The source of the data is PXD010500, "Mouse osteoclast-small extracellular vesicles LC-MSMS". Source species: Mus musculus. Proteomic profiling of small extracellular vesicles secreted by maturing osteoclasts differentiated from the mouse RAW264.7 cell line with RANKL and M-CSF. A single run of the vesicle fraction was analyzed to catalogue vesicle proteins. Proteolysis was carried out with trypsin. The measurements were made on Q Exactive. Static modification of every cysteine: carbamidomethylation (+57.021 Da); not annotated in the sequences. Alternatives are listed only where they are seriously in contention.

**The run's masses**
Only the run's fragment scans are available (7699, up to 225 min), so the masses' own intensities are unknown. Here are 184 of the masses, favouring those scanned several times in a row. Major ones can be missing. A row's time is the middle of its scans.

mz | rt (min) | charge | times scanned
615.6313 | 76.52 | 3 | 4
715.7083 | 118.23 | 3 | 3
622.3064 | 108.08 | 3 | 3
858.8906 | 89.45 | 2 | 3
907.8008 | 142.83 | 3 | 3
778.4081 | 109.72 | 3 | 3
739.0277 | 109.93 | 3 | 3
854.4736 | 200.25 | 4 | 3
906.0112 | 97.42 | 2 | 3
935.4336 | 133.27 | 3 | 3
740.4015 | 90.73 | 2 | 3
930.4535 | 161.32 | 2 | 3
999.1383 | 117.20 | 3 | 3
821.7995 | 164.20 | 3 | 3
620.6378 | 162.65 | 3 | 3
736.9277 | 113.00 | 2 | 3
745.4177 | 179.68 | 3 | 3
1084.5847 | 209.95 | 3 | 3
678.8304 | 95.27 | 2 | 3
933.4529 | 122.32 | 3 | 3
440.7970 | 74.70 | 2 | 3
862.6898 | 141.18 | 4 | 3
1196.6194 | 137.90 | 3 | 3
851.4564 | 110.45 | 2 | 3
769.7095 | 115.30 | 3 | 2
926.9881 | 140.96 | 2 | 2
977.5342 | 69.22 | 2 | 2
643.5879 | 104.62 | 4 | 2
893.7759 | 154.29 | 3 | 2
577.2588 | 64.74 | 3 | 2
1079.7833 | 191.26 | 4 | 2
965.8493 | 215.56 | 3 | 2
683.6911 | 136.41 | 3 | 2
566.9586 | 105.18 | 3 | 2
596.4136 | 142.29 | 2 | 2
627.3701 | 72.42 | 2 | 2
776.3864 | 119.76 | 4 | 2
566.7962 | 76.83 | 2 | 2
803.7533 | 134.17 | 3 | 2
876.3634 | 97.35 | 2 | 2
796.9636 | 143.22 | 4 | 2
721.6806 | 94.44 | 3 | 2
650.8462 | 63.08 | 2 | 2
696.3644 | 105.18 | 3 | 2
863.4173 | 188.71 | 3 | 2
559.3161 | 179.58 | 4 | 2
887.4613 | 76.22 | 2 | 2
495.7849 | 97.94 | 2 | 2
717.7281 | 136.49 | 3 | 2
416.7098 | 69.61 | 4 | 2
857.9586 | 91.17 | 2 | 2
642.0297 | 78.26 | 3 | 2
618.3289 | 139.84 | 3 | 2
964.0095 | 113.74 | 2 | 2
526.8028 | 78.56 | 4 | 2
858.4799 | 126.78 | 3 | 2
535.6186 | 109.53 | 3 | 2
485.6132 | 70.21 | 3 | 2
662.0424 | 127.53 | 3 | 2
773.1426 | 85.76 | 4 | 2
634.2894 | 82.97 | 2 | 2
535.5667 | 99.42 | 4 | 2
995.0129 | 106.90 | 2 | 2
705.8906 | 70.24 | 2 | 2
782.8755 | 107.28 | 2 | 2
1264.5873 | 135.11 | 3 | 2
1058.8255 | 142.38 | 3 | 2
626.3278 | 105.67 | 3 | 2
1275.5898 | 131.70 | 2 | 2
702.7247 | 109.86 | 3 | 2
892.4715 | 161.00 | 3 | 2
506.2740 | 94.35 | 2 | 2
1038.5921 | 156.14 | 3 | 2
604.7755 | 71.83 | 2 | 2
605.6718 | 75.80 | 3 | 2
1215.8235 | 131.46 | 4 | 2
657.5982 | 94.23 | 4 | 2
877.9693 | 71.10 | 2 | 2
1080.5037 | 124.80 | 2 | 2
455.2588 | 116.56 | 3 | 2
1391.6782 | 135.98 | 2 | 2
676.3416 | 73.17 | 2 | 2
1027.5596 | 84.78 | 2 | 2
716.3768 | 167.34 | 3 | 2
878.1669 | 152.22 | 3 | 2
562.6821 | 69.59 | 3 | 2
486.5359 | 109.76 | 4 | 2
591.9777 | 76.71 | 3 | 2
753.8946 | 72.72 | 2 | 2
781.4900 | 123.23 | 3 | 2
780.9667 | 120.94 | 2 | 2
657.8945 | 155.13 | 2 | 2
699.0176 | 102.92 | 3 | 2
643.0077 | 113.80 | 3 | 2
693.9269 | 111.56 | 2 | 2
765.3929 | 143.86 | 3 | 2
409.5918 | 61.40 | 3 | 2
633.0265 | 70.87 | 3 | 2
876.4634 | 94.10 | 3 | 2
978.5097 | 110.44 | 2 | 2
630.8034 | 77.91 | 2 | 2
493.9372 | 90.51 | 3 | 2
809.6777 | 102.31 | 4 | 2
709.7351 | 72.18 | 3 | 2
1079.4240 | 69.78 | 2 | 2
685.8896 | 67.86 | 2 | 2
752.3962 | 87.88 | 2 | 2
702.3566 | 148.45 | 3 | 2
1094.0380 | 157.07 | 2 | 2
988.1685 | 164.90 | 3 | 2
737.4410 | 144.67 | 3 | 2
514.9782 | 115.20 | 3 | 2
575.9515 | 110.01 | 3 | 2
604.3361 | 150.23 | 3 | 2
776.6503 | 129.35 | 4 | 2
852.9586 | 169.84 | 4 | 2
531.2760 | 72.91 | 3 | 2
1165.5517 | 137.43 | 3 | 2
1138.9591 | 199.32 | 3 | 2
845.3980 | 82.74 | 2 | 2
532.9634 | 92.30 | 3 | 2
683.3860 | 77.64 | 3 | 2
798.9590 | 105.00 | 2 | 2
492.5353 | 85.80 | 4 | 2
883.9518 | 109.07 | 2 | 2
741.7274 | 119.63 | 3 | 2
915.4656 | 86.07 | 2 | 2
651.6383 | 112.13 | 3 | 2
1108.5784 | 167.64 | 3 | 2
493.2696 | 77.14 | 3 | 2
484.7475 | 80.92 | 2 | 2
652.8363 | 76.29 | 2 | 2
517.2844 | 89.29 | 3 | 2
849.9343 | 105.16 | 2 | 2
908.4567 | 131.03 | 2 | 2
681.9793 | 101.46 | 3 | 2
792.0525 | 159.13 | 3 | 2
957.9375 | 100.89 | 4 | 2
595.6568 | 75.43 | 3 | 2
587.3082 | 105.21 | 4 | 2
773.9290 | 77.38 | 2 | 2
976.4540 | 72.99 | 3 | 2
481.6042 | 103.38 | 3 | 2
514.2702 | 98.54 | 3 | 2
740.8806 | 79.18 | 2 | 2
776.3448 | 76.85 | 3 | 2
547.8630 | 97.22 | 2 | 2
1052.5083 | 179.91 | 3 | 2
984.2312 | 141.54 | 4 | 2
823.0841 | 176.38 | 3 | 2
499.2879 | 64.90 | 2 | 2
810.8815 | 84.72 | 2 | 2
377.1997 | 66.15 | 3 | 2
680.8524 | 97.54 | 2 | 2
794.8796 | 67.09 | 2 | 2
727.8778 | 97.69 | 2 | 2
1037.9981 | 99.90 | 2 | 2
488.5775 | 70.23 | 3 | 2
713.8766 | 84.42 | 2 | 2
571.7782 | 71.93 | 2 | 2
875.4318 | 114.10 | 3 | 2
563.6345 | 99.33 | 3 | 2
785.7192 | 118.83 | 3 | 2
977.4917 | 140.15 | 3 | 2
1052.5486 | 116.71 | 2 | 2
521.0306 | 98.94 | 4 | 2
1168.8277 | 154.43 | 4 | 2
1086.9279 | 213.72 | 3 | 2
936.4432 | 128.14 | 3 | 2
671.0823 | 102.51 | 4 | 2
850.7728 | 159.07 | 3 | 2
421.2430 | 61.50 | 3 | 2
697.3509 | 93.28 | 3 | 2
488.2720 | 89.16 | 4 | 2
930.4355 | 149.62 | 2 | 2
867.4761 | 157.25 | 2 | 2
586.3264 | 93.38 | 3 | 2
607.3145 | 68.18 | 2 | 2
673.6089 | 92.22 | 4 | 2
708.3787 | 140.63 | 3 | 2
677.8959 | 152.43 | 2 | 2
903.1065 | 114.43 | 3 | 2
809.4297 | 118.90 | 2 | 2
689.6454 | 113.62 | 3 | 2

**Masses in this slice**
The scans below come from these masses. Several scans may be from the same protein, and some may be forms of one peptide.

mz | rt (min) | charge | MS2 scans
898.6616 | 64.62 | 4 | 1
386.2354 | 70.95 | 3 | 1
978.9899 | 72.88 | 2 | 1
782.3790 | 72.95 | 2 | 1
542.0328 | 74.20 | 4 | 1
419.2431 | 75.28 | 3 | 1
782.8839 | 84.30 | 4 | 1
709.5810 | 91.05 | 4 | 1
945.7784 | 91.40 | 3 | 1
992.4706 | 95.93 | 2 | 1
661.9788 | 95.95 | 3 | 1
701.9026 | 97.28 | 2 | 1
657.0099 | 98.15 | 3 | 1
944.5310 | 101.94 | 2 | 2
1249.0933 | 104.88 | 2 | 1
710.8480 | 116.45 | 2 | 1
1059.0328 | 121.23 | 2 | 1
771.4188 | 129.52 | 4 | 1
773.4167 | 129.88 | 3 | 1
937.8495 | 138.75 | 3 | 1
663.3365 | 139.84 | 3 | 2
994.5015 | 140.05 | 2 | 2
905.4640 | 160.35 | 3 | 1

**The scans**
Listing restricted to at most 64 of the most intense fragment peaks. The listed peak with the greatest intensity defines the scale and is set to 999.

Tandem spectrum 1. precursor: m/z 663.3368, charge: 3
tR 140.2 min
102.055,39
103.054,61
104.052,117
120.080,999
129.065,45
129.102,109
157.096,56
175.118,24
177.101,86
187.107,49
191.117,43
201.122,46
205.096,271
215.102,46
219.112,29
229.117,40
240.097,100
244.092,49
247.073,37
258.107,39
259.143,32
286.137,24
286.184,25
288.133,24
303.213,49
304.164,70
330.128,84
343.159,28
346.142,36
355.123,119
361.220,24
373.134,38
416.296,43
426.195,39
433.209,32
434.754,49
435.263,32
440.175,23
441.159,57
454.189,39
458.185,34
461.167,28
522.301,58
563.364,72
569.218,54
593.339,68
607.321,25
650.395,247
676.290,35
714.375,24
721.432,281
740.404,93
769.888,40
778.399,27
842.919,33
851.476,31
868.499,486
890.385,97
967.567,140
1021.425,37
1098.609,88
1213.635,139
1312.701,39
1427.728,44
Proposed sequence: FGVEQDVDMVFASFIRK
Reliability: 0.99
Annotated peaks: y(2) +RK at 303.213, y(3) +I at 416.296, y(4) +F at 563.364, y(5) +S at 650.395, y(6) +A at 721.432, y(6)^2 at 361.220, y(7) +F at 868.499, y(7)^2 at 434.754, y(8) +V at 967.567, y(9) +M at 1098.609, y(10) +D at 1213.635, y(10)^2 at 607.321, y(11) +V at 1312.701, y(12) +D at 1427.728, y(13)^2 +Q at 778.399, y(14)^2 +E at 842.919, b(2) +FG at 205.096, b(3) +V at 304.164, b(4) +E at 433.209, b(6) +QD at 676.290, b(8) +VD at 890.385, b(9) +M at 1021.425, y(1)-18 at 129.102, y(2)-17 at 286.184, y(7)-17 at 851.476, y(13)-17^2 at 769.888, a(2) at 177.101, internal GV at 157.096, internal DV-28 at 187.107, internal FA-28 at 191.117, internal VE-28 at 201.122, internal DV at 215.102, internal FA at 219.112, internal VE at 229.117, internal EQ-18 at 240.097, internal QD at 244.092, internal DM at 247.073, internal EQ at 258.107, internal GVE at 286.137, internal DVD at 330.128, internal QDV at 343.159, internal VDM at 346.142, internal EQD-18 at 355.123, internal EQD at 373.134, internal QDVD at 458.185, internal DVDM at 461.167, imm. E at 102.055, imm. M at 104.052, imm. F at 120.080

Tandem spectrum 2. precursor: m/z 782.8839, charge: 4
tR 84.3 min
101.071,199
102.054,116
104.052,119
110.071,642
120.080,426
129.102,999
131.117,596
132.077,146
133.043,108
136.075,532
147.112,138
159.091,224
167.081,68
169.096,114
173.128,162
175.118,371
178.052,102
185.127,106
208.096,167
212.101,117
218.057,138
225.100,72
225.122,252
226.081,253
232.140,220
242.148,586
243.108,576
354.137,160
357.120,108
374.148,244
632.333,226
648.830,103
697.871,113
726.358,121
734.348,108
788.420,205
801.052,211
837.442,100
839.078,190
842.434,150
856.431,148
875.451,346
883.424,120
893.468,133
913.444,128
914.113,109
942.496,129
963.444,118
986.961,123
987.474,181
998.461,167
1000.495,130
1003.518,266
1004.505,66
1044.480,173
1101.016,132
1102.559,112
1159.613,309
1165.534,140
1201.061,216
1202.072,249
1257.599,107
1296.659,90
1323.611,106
Proposed sequence: LQNQMLAELDTCKESAHGVQSGVSAIEGR
Reliability: 0.99
Annotated peaks: y(1) +R at 175.118, y(2) +G at 232.140, y(6) at 632.333, y(8) +GV at 788.420, y(9) +S at 875.451, y(10) +Q at 1003.518, y(11) +V at 1102.559, y(12) +G at 1159.613, y(13) +H at 1296.659, y(13)^2 at 648.830, y(17)^2 at 856.431, y(19)^2 +TC at 986.961, y(20)^2 +D at 1044.480, y(21)^2 +L at 1101.016, y(21)^3 at 734.348, y(22)^2 +E at 1165.534, y(23)^2 +A at 1201.061, y(23)^3 at 801.052, b(2) +LQ at 242.148, b(11) at 1257.599, b(2)-17 at 225.122, internal NQM at 374.148, imm. Q at 101.071, imm. E at 102.054, imm. M at 104.052, imm. H at 110.071, imm. C(cam) at 133.043

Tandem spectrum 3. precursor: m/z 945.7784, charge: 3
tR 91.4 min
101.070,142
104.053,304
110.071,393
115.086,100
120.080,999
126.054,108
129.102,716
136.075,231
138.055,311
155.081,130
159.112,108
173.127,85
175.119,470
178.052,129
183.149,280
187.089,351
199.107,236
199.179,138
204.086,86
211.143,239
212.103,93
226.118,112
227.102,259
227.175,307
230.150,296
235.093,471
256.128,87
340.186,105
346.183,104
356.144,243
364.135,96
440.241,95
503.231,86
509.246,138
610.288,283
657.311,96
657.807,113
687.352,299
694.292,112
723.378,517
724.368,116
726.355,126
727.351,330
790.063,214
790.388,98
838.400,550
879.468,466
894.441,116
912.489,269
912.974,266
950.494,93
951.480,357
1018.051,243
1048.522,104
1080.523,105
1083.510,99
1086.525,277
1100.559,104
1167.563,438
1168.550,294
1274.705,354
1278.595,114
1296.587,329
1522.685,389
Proposed sequence: MMTKKPGMFFNPEESELDLTYGNR
Reliability: 0.99
Annotated peaks: y(1) +R at 175.119, y(3) +GN at 346.183, y(4) +Y at 509.246, y(5) +T at 610.288, y(6) +L at 723.378, y(7) +D at 838.400, y(8) +L at 951.480, y(9) +E at 1080.523, y(10) +S at 1167.563, y(11) +E at 1296.587, y(13) +PE at 1522.685, b(3) +MMT at 364.135, b(11)^2 at 657.311, y(11)-18 at 1278.595, a(2) at 235.093, internal PEE at 356.144, imm. M at 104.053, imm. F at 120.080, imm. Y at 136.075, b(11)^2 iso1 at 657.807

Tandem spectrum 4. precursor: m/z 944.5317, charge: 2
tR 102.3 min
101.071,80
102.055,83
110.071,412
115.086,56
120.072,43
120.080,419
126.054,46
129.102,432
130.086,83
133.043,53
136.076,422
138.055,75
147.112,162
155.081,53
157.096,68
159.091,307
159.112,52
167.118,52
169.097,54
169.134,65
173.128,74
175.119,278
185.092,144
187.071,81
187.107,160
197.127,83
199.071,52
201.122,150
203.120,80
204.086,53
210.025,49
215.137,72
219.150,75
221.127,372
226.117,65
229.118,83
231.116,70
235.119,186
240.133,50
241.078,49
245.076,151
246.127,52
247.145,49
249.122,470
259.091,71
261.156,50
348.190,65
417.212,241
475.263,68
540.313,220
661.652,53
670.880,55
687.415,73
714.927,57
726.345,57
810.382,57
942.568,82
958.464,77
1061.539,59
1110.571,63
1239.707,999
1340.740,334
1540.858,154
Proposed sequence: TFVSITPAEVGVLVGKDR
Reliability: 0.90
Annotated peaks: y(1) +R at 175.119, y(4) +GKD at 475.263, y(6) +LV at 687.415, y(9) +VGV at 942.568, y(12) +PAE at 1239.707, y(13) +T at 1340.740, y(13)^2 at 670.880, y(15) +SI at 1540.858, b(2) +TF at 249.122, b(3) +V at 348.190, b(2)-18 at 231.116, b(4)-18 at 417.212, a(2) at 221.127, internal VG-28 at 129.102, internal VG at 157.096, internal VS-28 at 159.112, internal PA at 169.097, internal SI-28 at 173.128, internal VS at 187.107, internal IT-18 at 197.127, internal SI at 201.122, internal IT at 215.137, internal FV-28 at 219.150, internal EV at 229.118, internal FV at 247.145, imm. E at 102.055, imm. F at 120.080

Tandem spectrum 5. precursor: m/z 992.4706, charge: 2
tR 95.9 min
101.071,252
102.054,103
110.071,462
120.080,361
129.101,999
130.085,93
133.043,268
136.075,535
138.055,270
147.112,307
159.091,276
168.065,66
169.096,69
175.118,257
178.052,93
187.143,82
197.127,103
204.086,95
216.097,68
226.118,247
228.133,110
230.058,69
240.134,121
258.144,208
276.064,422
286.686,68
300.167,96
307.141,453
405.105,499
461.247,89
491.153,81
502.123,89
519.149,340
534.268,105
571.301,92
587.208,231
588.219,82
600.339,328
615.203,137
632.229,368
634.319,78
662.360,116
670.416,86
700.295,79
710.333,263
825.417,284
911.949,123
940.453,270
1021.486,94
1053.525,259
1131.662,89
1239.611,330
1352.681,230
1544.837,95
Proposed sequence: CDENILWLDYKNICK
Reliability: 0.99
Annotated peaks: y(1) +K at 147.112, y(2) +C at 307.141, y(4) +NI at 534.268, y(5) +K at 662.360, y(6) +Y at 825.417, y(7) +D at 940.453, y(8) +L at 1053.525, y(9) +W at 1239.611, y(10) +L at 1352.681, b(2) +CD at 276.064, b(3) +E at 405.105, b(4) +N at 519.149, b(5) +I at 632.229, y(1)-18 at 129.101, y(1)-17 at 130.085, b(4)-17 at 502.123, b(5)-17 at 615.203, a(1) at 133.043, a(4) at 491.153, internal NI at 228.133, internal LW at 300.167, imm. E at 102.054, imm. Y at 136.075, imm. W at 159.091

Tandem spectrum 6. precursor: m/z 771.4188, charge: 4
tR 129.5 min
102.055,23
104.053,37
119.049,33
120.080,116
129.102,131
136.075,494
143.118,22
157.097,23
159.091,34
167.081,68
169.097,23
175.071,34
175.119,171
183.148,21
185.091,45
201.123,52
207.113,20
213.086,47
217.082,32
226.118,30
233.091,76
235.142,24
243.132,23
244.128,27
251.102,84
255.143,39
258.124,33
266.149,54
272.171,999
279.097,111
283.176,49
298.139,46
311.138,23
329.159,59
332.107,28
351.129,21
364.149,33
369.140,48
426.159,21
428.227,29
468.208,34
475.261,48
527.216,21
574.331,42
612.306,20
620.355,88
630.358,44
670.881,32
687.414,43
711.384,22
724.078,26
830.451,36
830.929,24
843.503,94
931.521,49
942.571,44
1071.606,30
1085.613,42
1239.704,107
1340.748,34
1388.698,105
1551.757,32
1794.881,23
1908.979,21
Compared with scan 4, this peptide measures about 1194.60 Da heavier. Recurring here: that scan's y(1), y(4), y(6), y(9), y(12), y(13) and y(13)^2.
Proposed sequence: DSPSVWAAVPGKTFVSITPAEVGVLVGKDR
Reliability: 0.90
Annotated peaks: y(1) +R at 175.119, y(4) +GKD at 475.261, y(4)^3 at 159.091, y(5) +V at 574.331, y(6) +L at 687.414, y(8) +GV at 843.503, y(9) +V at 942.571, y(10) +E at 1071.606, y(12) +PA at 1239.704, y(12)^2 at 620.355, y(13) +T at 1340.748, y(13)^2 at 670.881, y(21)^2 at 1085.613, y(21)^3 at 724.078, b(4)-18 at 369.140, b(5)-18 at 468.208, a(2) at 175.071, internal PGK at 283.176, internal PAE at 298.139, internal WAA at 329.159, internal VWAA at 428.227, internal PGKTFV at 630.358, imm. E at 102.055, imm. F at 120.080

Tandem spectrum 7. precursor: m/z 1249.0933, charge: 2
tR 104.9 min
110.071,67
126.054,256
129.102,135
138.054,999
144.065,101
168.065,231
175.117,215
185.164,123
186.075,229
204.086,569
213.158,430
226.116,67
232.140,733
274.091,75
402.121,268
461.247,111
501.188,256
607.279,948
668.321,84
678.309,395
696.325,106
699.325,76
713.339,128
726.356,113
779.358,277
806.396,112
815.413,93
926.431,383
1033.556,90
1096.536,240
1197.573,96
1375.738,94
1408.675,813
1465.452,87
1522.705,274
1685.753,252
Proposed sequence: VLVNDGDVYNPNTGIFTAPYDGR
Reliability: 0.90
Annotated peaks: y(1) +R at 175.117, y(2) +G at 232.140, y(5) +PYD at 607.279, y(6) +A at 678.309, y(7) +T at 779.358, y(8) +F at 926.431, y(10) +GI at 1096.536, y(11) +T at 1197.573, y(13) +PN at 1408.675, y(14) +N at 1522.705, y(15) +Y at 1685.753, b(2) +VL at 213.158, b(7) at 713.339, b(7)-17 at 696.325, a(2) at 185.164, internal NDGD at 402.121

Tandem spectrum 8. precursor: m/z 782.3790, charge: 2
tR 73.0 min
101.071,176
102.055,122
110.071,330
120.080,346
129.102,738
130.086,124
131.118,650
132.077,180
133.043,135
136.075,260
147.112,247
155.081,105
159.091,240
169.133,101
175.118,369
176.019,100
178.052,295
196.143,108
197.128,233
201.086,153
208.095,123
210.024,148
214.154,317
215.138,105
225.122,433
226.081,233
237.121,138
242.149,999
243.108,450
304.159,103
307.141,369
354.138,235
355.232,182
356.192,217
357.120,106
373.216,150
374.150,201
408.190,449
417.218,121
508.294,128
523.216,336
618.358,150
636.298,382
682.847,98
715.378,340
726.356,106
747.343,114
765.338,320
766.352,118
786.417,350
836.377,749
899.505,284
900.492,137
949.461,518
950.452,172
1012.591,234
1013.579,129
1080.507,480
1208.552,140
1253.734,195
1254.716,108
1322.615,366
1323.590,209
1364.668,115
Proposed sequence: LQNQMLAELDTCK
Reliability: 0.99
Annotated peaks: y(1) +K at 147.112, y(2) +C at 307.141, y(3) +T at 408.190, y(4) +D at 523.216, y(5) +L at 636.298, y(6) +E at 765.338, y(7) +A at 836.377, y(8) +L at 949.461, y(9) +M at 1080.507, y(10) +Q at 1208.552, y(11) +N at 1322.615, b(2) +LQ at 242.149, b(3) +N at 356.192, y(1)-18 at 129.102, y(1)-17 at 130.086, b(2)-17 at 225.122, a(2) at 214.154, internal AE at 201.086, internal QN at 243.108, internal NQM at 374.150, imm. Q at 101.071, imm. E at 102.055, imm. C(cam) at 133.043

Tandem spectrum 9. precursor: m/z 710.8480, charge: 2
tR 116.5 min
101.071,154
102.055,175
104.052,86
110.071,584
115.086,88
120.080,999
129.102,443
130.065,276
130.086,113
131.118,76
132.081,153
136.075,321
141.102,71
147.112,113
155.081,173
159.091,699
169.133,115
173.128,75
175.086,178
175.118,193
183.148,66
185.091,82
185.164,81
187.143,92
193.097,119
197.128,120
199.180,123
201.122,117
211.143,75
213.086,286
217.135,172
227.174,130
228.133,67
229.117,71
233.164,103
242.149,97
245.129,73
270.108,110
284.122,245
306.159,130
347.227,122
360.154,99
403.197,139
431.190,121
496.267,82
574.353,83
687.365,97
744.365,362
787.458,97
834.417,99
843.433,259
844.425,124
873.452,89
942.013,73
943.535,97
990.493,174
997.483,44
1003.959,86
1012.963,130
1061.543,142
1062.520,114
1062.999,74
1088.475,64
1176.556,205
Proposed sequence: FPDAFVTFSSFR
Reliability: 0.99
Annotated peaks: y(1) +R at 175.118, y(6) at 744.365, y(7) +V at 843.433, y(8) +F at 990.493, y(9) +A at 1061.543, y(10) +D at 1176.556, b(2) +FP at 245.129, b(3) +D at 360.154, b(4) +A at 431.190, a(2) at 217.135, a(4) at 403.197, internal PDA at 284.122, imm. F at 120.080

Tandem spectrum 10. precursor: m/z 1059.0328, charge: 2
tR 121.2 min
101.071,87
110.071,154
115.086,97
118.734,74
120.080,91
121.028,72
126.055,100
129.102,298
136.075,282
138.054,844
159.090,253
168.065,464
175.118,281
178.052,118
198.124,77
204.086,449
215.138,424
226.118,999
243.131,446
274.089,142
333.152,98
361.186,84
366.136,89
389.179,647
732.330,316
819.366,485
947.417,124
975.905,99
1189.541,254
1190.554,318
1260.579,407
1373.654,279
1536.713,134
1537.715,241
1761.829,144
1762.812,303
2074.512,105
Proposed sequence: ELIPQYLAELQSPEEMAR
Reliability: 0.99
Annotated peaks: y(1) +R at 175.118, y(6) at 732.330, y(7) +S at 819.366, y(8) +Q at 947.417, y(10) +EL at 1189.541, y(11) +A at 1260.579, y(12) +L at 1373.654, y(13) +Y at 1536.713, y(15) +PQ at 1761.829, b(2) +EL at 243.131, a(2) at 215.138, internal PQY at 389.179, imm. Q at 101.071, imm. Y at 136.075, y(10) iso1 at 1190.554, y(13) iso1 at 1537.715

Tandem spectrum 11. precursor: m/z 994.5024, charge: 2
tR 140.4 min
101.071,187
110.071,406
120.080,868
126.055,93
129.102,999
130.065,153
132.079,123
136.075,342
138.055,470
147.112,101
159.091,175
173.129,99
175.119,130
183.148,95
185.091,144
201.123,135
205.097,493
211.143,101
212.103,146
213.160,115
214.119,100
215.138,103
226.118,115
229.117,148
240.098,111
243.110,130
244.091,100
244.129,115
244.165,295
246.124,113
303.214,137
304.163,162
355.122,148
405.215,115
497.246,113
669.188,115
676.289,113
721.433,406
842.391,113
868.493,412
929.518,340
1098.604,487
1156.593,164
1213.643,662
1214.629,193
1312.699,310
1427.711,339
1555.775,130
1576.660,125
The same neutral mass as scan 1, in a different charge state and at about the same time. Shared peaks include scan 1's b(6), y(2), y(6), y(7), y(9), y(10), y(11) and y(12).
Proposed sequence: FGVEQDVDMVFASFIRK
Reliability: 0.99
Annotated peaks: y(1) +K at 147.112, y(2) +R at 303.214, y(6) at 721.433, y(7) +F at 868.493, y(9) +MV at 1098.604, y(10) +D at 1213.643, y(11) +V at 1312.699, y(12) +D at 1427.711, y(13) +Q at 1555.775, b(2) +FG at 205.097, b(3) +V at 304.163, b(6) +EQD at 676.289, y(1)-18 at 129.102, internal VE-28 at 201.123, internal VE at 229.117, internal QD at 244.091, imm. Q at 101.071, imm. F at 120.080

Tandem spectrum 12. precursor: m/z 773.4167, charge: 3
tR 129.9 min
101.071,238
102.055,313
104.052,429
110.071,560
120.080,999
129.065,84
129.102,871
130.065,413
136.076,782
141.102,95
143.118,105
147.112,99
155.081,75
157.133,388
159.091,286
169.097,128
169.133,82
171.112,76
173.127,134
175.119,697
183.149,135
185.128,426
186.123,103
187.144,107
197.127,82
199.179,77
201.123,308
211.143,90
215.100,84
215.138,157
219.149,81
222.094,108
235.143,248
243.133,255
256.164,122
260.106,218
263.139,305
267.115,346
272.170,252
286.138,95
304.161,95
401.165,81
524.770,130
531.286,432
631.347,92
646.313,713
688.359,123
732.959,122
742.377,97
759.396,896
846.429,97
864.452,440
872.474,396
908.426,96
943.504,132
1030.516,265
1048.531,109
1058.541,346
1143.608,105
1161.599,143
Proposed sequence: LAALEGHTAPSLVDALLDQVER
Reliability: 0.99
Annotated peaks: y(1) +R at 175.119, y(2) +E at 304.161, y(4) +QV at 531.286, y(5) +D at 646.313, y(6) +L at 759.396, y(7) +L at 872.474, y(8) +A at 943.504, y(9) +D at 1058.541, b(2) +LA at 185.128, b(3) +A at 256.164, b(9) at 864.452, b(11) +PS at 1048.531, b(11)^2 at 524.770, b(14)^2 +LVD at 688.359, y(6)-17 at 742.377, b(11)-18 at 1030.516, b(12)-18 at 1143.608, a(2) at 157.133, internal AP-28 at 141.102, internal AP at 169.097, internal SL-28 at 173.127, internal SL at 201.123, internal VD at 215.100, internal LE-28 at 215.138, internal LE at 243.133, internal VDA at 286.138, imm. Q at 101.071, imm. E at 102.055, imm. H at 110.071

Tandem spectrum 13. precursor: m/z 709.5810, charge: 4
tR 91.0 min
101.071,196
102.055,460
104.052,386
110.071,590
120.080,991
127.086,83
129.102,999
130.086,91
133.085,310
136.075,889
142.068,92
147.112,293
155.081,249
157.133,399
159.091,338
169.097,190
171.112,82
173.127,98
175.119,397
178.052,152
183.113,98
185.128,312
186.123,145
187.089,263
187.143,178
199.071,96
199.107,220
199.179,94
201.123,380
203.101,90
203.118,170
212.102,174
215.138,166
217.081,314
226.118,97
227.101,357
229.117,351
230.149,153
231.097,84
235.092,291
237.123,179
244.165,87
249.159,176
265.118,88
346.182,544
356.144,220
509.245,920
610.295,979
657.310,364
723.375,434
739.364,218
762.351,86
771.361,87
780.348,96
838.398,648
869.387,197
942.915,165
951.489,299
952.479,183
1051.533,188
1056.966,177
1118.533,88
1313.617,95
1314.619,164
Same neutral mass as scan 3, at another charge and at about the same time. Recurring here: scan 3's b(11)^2, y(1), y(3), y(4), y(5), y(6), y(7) and y(8).
Proposed sequence: MMTKKPGMFFNPEESELDLTYGNR
Reliability: 0.90
Annotated peaks: y(1) +R at 175.119, y(3) +GN at 346.182, y(4) +Y at 509.245, y(5) +T at 610.295, y(6) +L at 723.375, y(7) +D at 838.398, y(8) +L at 951.489, b(11) at 1313.617, b(11)^2 at 657.310, b(16)^2 at 942.915, b(18)^2 +LD at 1056.966, b(15)-18^2 at 869.387, a(2) at 235.092, internal PG-28 at 127.086, internal PG at 155.081, internal LT-28 at 187.143, internal ES-18 at 199.071, internal PE-28 at 199.107, internal LD-28 at 201.123, internal NP at 212.102, internal LT at 215.138, internal ES at 217.081, internal PE at 227.101, internal LD at 229.117, internal TK at 230.149, internal TY-28 at 237.123, internal TY at 265.118, internal PEE at 356.144, imm. E at 102.055, imm. M at 104.052, imm. F at 120.080, imm. Y at 136.075

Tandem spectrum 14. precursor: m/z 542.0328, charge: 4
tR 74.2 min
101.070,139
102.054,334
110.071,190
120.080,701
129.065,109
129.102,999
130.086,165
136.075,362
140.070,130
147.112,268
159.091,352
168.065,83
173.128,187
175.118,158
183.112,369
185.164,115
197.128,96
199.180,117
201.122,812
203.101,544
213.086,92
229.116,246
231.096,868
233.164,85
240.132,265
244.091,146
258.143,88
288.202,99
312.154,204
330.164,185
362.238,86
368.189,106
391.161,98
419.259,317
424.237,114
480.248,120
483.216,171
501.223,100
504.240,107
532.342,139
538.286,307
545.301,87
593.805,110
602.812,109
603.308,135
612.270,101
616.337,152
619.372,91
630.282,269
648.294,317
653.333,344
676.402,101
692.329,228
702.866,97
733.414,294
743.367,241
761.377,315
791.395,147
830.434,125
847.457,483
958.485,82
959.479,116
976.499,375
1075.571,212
Proposed sequence: EKGADFLVTEVENGGSLGSKK
Reliability: 0.99
Annotated peaks: y(1) +K at 147.112, y(3) +SK at 362.238, y(4) +G at 419.259, y(5) +L at 532.342, y(6) +S at 619.372, y(7) +G at 676.402, y(8) +G at 733.414, y(9) +N at 847.457, y(9)^2 at 424.237, y(10) +E at 976.499, y(11) +V at 1075.571, y(11)^2 at 538.286, y(12)^2 +E at 602.812, y(13)^2 +T at 653.333, y(14)^2 +V at 702.866, b(2) +EK at 258.143, b(5) +GAD at 501.223, b(6) +F at 648.294, b(7) +L at 761.377, y(1)-18 at 129.102, y(1)-17 at 130.086, y(9)-17 at 830.434, y(10)-18 at 958.485, y(10)-17 at 959.479, y(10)-17^2 at 480.248, y(12)-18^2 at 593.805, b(2)-18 at 240.132, b(4)-18 at 368.189, b(5)-18 at 483.216, b(6)-18 at 630.282, b(7)-18 at 743.367, a(1) at 102.054, internal GA-28 at 101.070, internal GA at 129.065, internal VT-28 at 173.128, internal VT-18 at 183.112, internal VT at 201.122, internal TE-28 at 203.101, internal TE-18 at 213.086, internal EV at 229.116, internal TE at 231.096, internal EN at 244.091, internal VTE-18 at 312.154, internal VTE at 330.164, internal GADF at 391.161, imm. F at 120.080, y(12)^2 iso1 at 603.308

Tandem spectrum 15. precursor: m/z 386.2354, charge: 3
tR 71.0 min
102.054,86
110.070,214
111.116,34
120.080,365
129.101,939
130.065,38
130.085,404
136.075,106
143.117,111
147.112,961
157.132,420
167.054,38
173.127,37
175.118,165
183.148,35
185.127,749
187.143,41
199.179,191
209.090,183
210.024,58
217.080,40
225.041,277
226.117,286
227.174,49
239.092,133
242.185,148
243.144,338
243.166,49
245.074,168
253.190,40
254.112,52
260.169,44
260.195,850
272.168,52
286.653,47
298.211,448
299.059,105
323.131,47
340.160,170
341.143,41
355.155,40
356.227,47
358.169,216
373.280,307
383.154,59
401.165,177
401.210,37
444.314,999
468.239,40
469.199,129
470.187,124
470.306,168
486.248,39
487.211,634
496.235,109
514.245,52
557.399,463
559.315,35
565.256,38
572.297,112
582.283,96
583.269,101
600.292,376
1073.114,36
Proposed sequence: KVSPTEAALLK
Reliability: 0.75
Other possibilities: NLKEAEVLLK 0.10
The fragments do not clearly separate these candidates.
Annotated peaks, taking the likeliest candidate: y(1) +K at 147.112, y(2) +L at 260.195, y(3) +L at 373.280, y(3)^2 at 187.143, y(4) +A at 444.314, y(1)-18 at 129.101, y(1)-17 at 130.085, y(2)-18 at 242.185, y(2)-17 at 243.166, internal ALL at 298.211, imm. E at 102.054

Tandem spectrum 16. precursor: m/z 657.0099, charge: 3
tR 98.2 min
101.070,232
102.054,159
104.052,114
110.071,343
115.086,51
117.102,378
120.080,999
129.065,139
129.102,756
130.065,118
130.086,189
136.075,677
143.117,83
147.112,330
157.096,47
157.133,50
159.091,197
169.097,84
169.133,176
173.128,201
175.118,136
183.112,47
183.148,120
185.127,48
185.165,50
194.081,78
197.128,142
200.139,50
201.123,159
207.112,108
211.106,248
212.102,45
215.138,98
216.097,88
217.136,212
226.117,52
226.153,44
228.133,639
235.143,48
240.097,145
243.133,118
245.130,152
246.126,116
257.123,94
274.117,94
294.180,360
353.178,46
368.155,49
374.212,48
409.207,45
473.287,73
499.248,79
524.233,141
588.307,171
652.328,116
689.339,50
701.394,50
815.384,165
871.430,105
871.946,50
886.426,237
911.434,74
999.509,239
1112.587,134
Proposed sequence: VQMLEQQILAYKDDFK
Reliability: 0.99
Annotated peaks: y(1) +K at 147.112, y(2) +F at 294.180, y(3) +D at 409.207, y(4) +D at 524.233, y(5) +K at 652.328, y(6) +Y at 815.384, y(7) +A at 886.426, y(8) +L at 999.509, y(9) +I at 1112.587, b(2) +VQ at 228.133, y(1)-18 at 129.102, y(1)-17 at 130.086, b(2)-17 at 211.106, a(2) at 200.139, internal LA-28 at 157.133, internal LA at 185.127, internal LE-28 at 215.138, internal ML-28 at 217.136, internal LE at 243.133, internal ML at 245.130, internal QQ at 257.123, internal LEQQ at 499.248, imm. Q at 101.070, imm. E at 102.054, imm. M at 104.052, imm. F at 120.080, imm. Y at 136.075

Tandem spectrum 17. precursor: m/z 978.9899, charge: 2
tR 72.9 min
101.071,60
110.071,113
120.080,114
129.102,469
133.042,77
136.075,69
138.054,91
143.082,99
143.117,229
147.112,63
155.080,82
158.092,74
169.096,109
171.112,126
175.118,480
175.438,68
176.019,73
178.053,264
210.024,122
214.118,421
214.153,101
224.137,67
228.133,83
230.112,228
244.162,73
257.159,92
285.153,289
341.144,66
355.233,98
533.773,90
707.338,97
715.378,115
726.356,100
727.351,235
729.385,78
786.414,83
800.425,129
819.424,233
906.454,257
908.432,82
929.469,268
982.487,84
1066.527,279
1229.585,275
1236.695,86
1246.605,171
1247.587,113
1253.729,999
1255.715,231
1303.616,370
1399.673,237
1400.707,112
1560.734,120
Proposed sequence: AAAALCGLYHEAGQQLQR
Reliability: 0.99
Annotated peaks: y(1) +R at 175.118, y(6) at 729.385, y(7) +A at 800.425, y(8) +E at 929.469, y(9) +H at 1066.527, y(9)^2 at 533.773, y(10) +Y at 1229.585, y(12) +GL at 1399.673, b(2) +AA at 143.082, b(3) +A at 214.118, b(4) +A at 285.153, b(14)^2 at 707.338, y(1)-17 at 158.092, a(4) at 257.159, imm. Q at 101.071, imm. H at 110.071, imm. C(cam) at 133.042, imm. Y at 136.075

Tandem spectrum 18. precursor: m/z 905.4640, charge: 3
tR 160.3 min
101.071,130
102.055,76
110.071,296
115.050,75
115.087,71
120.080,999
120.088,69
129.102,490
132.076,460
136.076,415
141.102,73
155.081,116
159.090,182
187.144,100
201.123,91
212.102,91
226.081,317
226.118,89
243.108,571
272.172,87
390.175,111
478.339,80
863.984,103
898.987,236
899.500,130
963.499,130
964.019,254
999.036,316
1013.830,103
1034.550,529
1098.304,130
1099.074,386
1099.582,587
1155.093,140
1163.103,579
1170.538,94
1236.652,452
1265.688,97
Proposed sequence: NQFQEAAEAWMAGTLQLGQVLRPR
Reliability: 0.90
Annotated peaks: y(2) +PR at 272.172, y(16)^2 at 898.987, y(17)^2 +E at 963.499, y(18)^2 +A at 999.036, y(19)^2 +A at 1034.550, y(20)^2 +E at 1099.074, y(21)^2 +Q at 1163.103, y(22)^2 +F at 1236.652, b(2) +NQ at 243.108, b(3) +F at 390.175, b(2)-17 at 226.081, imm. Q at 101.071, imm. E at 102.055, imm. F at 120.080, imm. W at 159.090, y(20)^2 iso1 at 1099.582

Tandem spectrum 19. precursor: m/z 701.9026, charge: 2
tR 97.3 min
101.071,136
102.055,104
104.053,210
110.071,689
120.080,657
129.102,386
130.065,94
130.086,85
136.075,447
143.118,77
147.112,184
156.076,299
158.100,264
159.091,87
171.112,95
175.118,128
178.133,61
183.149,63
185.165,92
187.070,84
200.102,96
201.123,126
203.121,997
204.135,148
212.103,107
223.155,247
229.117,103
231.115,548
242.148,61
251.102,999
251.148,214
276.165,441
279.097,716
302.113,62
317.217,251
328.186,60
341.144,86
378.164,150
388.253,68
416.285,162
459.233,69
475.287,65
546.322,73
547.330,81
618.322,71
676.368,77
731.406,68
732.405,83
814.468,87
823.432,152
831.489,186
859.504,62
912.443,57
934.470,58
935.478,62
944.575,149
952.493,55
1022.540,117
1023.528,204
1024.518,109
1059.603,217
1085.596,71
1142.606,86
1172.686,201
Proposed sequence: MVLDLQSTVVGLK
Reliability: 0.99
Annotated peaks: y(1) +K at 147.112, y(3) +GL at 317.217, y(4) +V at 416.285, y(8) at 831.489, y(9) +L at 944.575, y(10) +D at 1059.603, y(11) +L at 1172.686, b(2) +MV at 231.115, y(1)-18 at 129.102, y(1)-17 at 130.086, y(8)-17 at 814.468, a(2) at 203.121, internal VLD at 328.186, imm. Q at 101.071, imm. M at 104.053
Another precursor seems to contribute: HLWDYTFGPEKLNIDTR (3+, m/z 702.35): y(1) at 175.118, b(2) at 251.148, y(2) at 276.165, y(5) at 618.322, y(6) at 731.406, y(9) at 1085.596, y(10) at 1142.606

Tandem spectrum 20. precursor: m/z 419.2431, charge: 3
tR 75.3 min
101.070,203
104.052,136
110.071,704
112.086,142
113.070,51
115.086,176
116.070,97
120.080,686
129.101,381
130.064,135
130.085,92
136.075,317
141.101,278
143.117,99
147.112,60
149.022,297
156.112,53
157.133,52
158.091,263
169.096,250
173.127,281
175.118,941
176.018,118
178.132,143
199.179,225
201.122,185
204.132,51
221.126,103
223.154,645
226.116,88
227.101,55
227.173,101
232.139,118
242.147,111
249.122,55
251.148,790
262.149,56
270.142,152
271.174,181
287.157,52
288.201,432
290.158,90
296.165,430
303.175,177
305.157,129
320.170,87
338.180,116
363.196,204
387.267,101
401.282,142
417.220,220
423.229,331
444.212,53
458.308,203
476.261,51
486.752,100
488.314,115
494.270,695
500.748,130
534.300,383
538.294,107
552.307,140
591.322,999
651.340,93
Proposed sequence: HISLTLPATFR
Reliability: 0.99
Annotated peaks: y(1) +R at 175.118, y(3) +TF at 423.229, y(4) +A at 494.270, y(5) +P at 591.322, y(5)^2 at 296.165, b(2) +HI at 251.148, b(3) +S at 338.180, b(5) +LT at 552.307, y(1)-17 at 158.091, y(2)-17 at 305.157, y(4)-18 at 476.261, y(5)-18^2 at 287.157, b(3)-18 at 320.170, b(5)-18 at 534.300, a(2) at 223.154, internal PA-28 at 141.101, internal PA at 169.096, internal IS-28 at 173.127, internal IS at 201.122, internal TF-28 at 221.126, internal TF at 249.122, internal PAT at 270.142, imm. H at 110.071, imm. R-17 at 112.086, imm. F at 120.080

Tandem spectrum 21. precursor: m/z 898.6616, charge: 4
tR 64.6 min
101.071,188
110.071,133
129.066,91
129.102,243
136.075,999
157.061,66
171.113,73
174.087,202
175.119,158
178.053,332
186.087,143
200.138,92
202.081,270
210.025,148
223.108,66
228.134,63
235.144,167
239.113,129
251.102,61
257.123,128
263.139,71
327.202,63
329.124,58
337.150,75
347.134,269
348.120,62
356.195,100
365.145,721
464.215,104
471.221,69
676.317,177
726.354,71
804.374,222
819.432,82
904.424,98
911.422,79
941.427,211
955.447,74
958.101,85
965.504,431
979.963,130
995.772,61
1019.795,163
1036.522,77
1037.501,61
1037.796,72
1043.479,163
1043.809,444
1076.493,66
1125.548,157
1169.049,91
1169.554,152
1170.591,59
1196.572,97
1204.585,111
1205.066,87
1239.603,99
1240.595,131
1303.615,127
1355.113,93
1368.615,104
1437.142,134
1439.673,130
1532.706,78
Proposed sequence: NSYVAGQYDDAASYKHLNSHMNALHQGMQANR
Reliability: 0.99
Annotated peaks: y(1) +R at 175.119, y(6) at 676.317, y(7) +Q at 804.374, y(8) +H at 941.427, y(8)^2 at 471.221, y(10) +AL at 1125.548, y(11) +N at 1239.603, y(16)^2 at 911.422, y(17)^2 +H at 979.963, y(20)^2 +SYK at 1169.049, y(21)^2 +A at 1204.585, y(24)^2 +DDA at 1355.113, y(25)^3 +Y at 958.101, y(27)^3 +GQ at 1019.795, y(28)^3 +A at 1043.479, y(29)^3 +V at 1076.493, b(2) +NS at 202.081, b(3) +Y at 365.145, b(4) +V at 464.215, y(9)-17 at 1037.501, b(3)-18 at 347.134, b(3)-17 at 348.120, a(2) at 174.087, a(3) at 337.150, internal AG at 129.066, internal VA at 171.113, internal GQ at 186.087, internal LN-28 at 200.138, internal SY-28 at 223.108, internal LN at 228.134, internal YV-28 at 235.144, internal SY at 251.102, internal AGQ at 257.123, internal YV at 263.139, imm. Q at 101.071, imm. H at 110.071, imm. Y at 136.075, y(28)^3 iso1 at 1043.809, y(20)^2 iso1 at 1169.554

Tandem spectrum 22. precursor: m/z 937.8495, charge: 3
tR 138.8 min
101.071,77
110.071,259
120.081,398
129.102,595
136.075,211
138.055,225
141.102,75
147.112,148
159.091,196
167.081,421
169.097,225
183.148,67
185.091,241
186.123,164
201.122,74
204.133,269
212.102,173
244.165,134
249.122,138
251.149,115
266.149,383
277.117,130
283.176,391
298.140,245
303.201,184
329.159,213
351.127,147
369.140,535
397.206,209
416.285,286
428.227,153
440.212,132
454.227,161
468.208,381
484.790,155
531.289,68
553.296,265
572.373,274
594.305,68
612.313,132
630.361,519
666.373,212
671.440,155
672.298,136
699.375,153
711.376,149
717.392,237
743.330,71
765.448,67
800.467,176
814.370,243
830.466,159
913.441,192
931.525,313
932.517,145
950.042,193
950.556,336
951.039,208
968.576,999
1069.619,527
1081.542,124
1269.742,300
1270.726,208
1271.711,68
Compared with scan 6, the neutral mass is about 271.12 Da lighter. Moved by the same mass, divided by the ion's charge: scan 6's y(6) to 416.285 (y(4) here), y(8) to 572.373 (y(6) here), y(9) to 671.440 (y(7) here), y(12) to 968.576 (y(10) here), y(12)^2 to 484.790 (y(10)^2 here).
Proposed sequence: DSPSVWAAVPGKTFVSITPAEVGVLVGK
Reliability: 0.90
Annotated peaks: y(1) +K at 147.112, y(2) +G at 204.133, y(3) +V at 303.201, y(4) +L at 416.285, y(6) +GV at 572.373, y(7) +V at 671.440, y(10) +PAE at 968.576, y(10)^2 at 484.790, y(11) +T at 1069.619, y(13) +SI at 1269.742, y(19)^2 at 950.042, b(6) at 672.298, b(7) +A at 743.330, b(8) +A at 814.370, b(9) +V at 913.441, y(1)-18 at 129.102, y(2)-18 at 186.123, y(10)-18 at 950.556, b(4)-18 at 369.140, b(5)-18 at 468.208, internal PA-28 at 141.102, internal SP-18 at 167.081, internal PA at 169.097, internal SP at 185.091, internal SI at 201.122, internal TF at 249.122, internal PGK at 283.176, internal PAE at 298.140, internal WAA at 329.159, internal PAEV at 397.206, internal VWAA at 428.227, internal PAEVG at 454.227, internal PGKTF at 531.289, internal PAEVGV at 553.296, internal PSVWAA at 612.313, internal PGKTFV at 630.361, imm. F at 120.081, imm. W at 159.091

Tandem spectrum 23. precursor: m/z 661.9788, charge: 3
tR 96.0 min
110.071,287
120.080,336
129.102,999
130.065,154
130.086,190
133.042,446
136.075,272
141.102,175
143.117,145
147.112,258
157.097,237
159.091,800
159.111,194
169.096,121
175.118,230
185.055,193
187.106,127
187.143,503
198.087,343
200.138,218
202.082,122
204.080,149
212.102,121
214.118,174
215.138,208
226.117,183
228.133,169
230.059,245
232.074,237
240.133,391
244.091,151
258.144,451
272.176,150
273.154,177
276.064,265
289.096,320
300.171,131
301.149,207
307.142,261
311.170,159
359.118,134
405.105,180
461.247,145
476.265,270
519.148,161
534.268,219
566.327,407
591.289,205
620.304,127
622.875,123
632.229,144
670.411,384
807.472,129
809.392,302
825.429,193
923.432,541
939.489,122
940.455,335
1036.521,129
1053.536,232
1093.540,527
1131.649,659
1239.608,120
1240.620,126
The same neutral mass as scan 5, at another charge and at about the same time. Recurring here: that scan's b(5), y(1), y(2), y(4), y(6), y(7), y(8) and y(9).
Proposed sequence: CDENILWLDYKNICK
Reliability: 0.99
Annotated peaks: y(1) +K at 147.112, y(2) +C at 307.142, y(4) +NI at 534.268, y(6) +YK at 825.429, y(7) +D at 940.455, y(8) +L at 1053.536, y(9) +W at 1239.608, y(9)^2 at 620.304, b(2) +CD at 276.064, b(3) +E at 405.105, b(4) +N at 519.148, b(5) +I at 632.229, y(1)-18 at 129.102, y(1)-17 at 130.086, y(7)-17 at 923.432, a(1) at 133.042, internal DEN at 359.118, imm. Y at 136.075, imm. W at 159.091, y(9) iso1 at 1240.620

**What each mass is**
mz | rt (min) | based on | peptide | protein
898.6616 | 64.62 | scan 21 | NSYVAGQYDDAASYKHLNSHMNALHQGMQANR | G6pdx
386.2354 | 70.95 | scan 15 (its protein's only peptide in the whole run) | KVSPTEAALLK (uncertain) | Uncharacterized protein CXorf58 homolog (A0A5F8MPE6), if the peptide is right (rests on one peptide)
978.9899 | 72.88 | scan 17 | AAAALCGLYHEAGQQLQR | Tnip2
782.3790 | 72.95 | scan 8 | LQNQMLAELDTCK | Emilin2
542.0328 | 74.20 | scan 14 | EKGADFLVTEVENGGSLGSKK | Pkm
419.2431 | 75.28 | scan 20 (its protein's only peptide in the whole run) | HISLTLPATFR | Mvb12b (rests on one peptide)
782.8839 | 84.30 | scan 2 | LQNQMLAELDTCKESAHGVQSGVSAIEGR | Emilin2
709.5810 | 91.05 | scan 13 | MMTKKPGMFFNPEESELDLTYGNR | G6pdx
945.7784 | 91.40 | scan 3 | MMTKKPGMFFNPEESELDLTYGNR | G6pdx
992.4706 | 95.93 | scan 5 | CDENILWLDYKNICK | Pkm
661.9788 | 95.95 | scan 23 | CDENILWLDYKNICK | Pkm
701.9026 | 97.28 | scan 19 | MVLDLQSTVVGLK | Emilin2
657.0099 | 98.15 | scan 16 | VQMLEQQILAYKDDFK | Tnip2
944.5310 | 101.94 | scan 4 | TFVSITPAEVGVLVGKDR | Pfn1
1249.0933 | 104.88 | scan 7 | VLVNDGDVYNPNTGIFTAPYDGR | Emilin2
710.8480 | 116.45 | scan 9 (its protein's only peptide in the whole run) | FPDAFVTFSSFR | Tg (rests on one peptide)
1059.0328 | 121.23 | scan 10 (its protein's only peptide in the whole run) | ELIPQYLAELQSPEEMAR | Tbcd (rests on one peptide)
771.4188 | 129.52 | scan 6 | DSPSVWAAVPGKTFVSITPAEVGVLVGKDR | Pfn1
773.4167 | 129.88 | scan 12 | LAALEGHTAPSLVDALLDQVER | Tnip2
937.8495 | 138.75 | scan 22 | DSPSVWAAVPGKTFVSITPAEVGVLVGK | Pfn1
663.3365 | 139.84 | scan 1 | FGVEQDVDMVFASFIRK | Pkm
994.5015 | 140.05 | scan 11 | FGVEQDVDMVFASFIRK | Pkm
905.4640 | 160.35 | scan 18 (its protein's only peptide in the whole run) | NQFQEAAEAWMAGTLQLGQVLRPR | Hyal1 (rests on one peptide)

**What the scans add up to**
- Scans 1, 5, 11, 14 and 23: 3 peptides of Pyruvate kinase PKM (Pkm, P52480). These scans cover residues 152-166, 187-207 and 231-247 of its 531 residues.
- Scans 2, 7, 8 and 19: 4 peptides of EMILIN-2 (Emilin2, Q8K482). These scans cover residues 200-212, 676-704 and 950-972 of its 1074 residues.
- Scans 3, 13 and 21: 2 peptides of Glucose-6-phosphate 1-dehydrogenase X (G6pdx, Q00612). These scans cover residues 105-136 and 404-427 of its 515 residues.
- Scans 4, 6 and 22: 3 peptides of Profilin-1 (Pfn1, P62962). These scans cover residues 27-56 of its 140 residues.
- Scans 12, 16 and 17: 3 peptides of TNFAIP3-interacting protein 2 (Tnip2, Q99JG7). These scans cover residues 17-34, 53-74 and 297-312 of its 430 residues.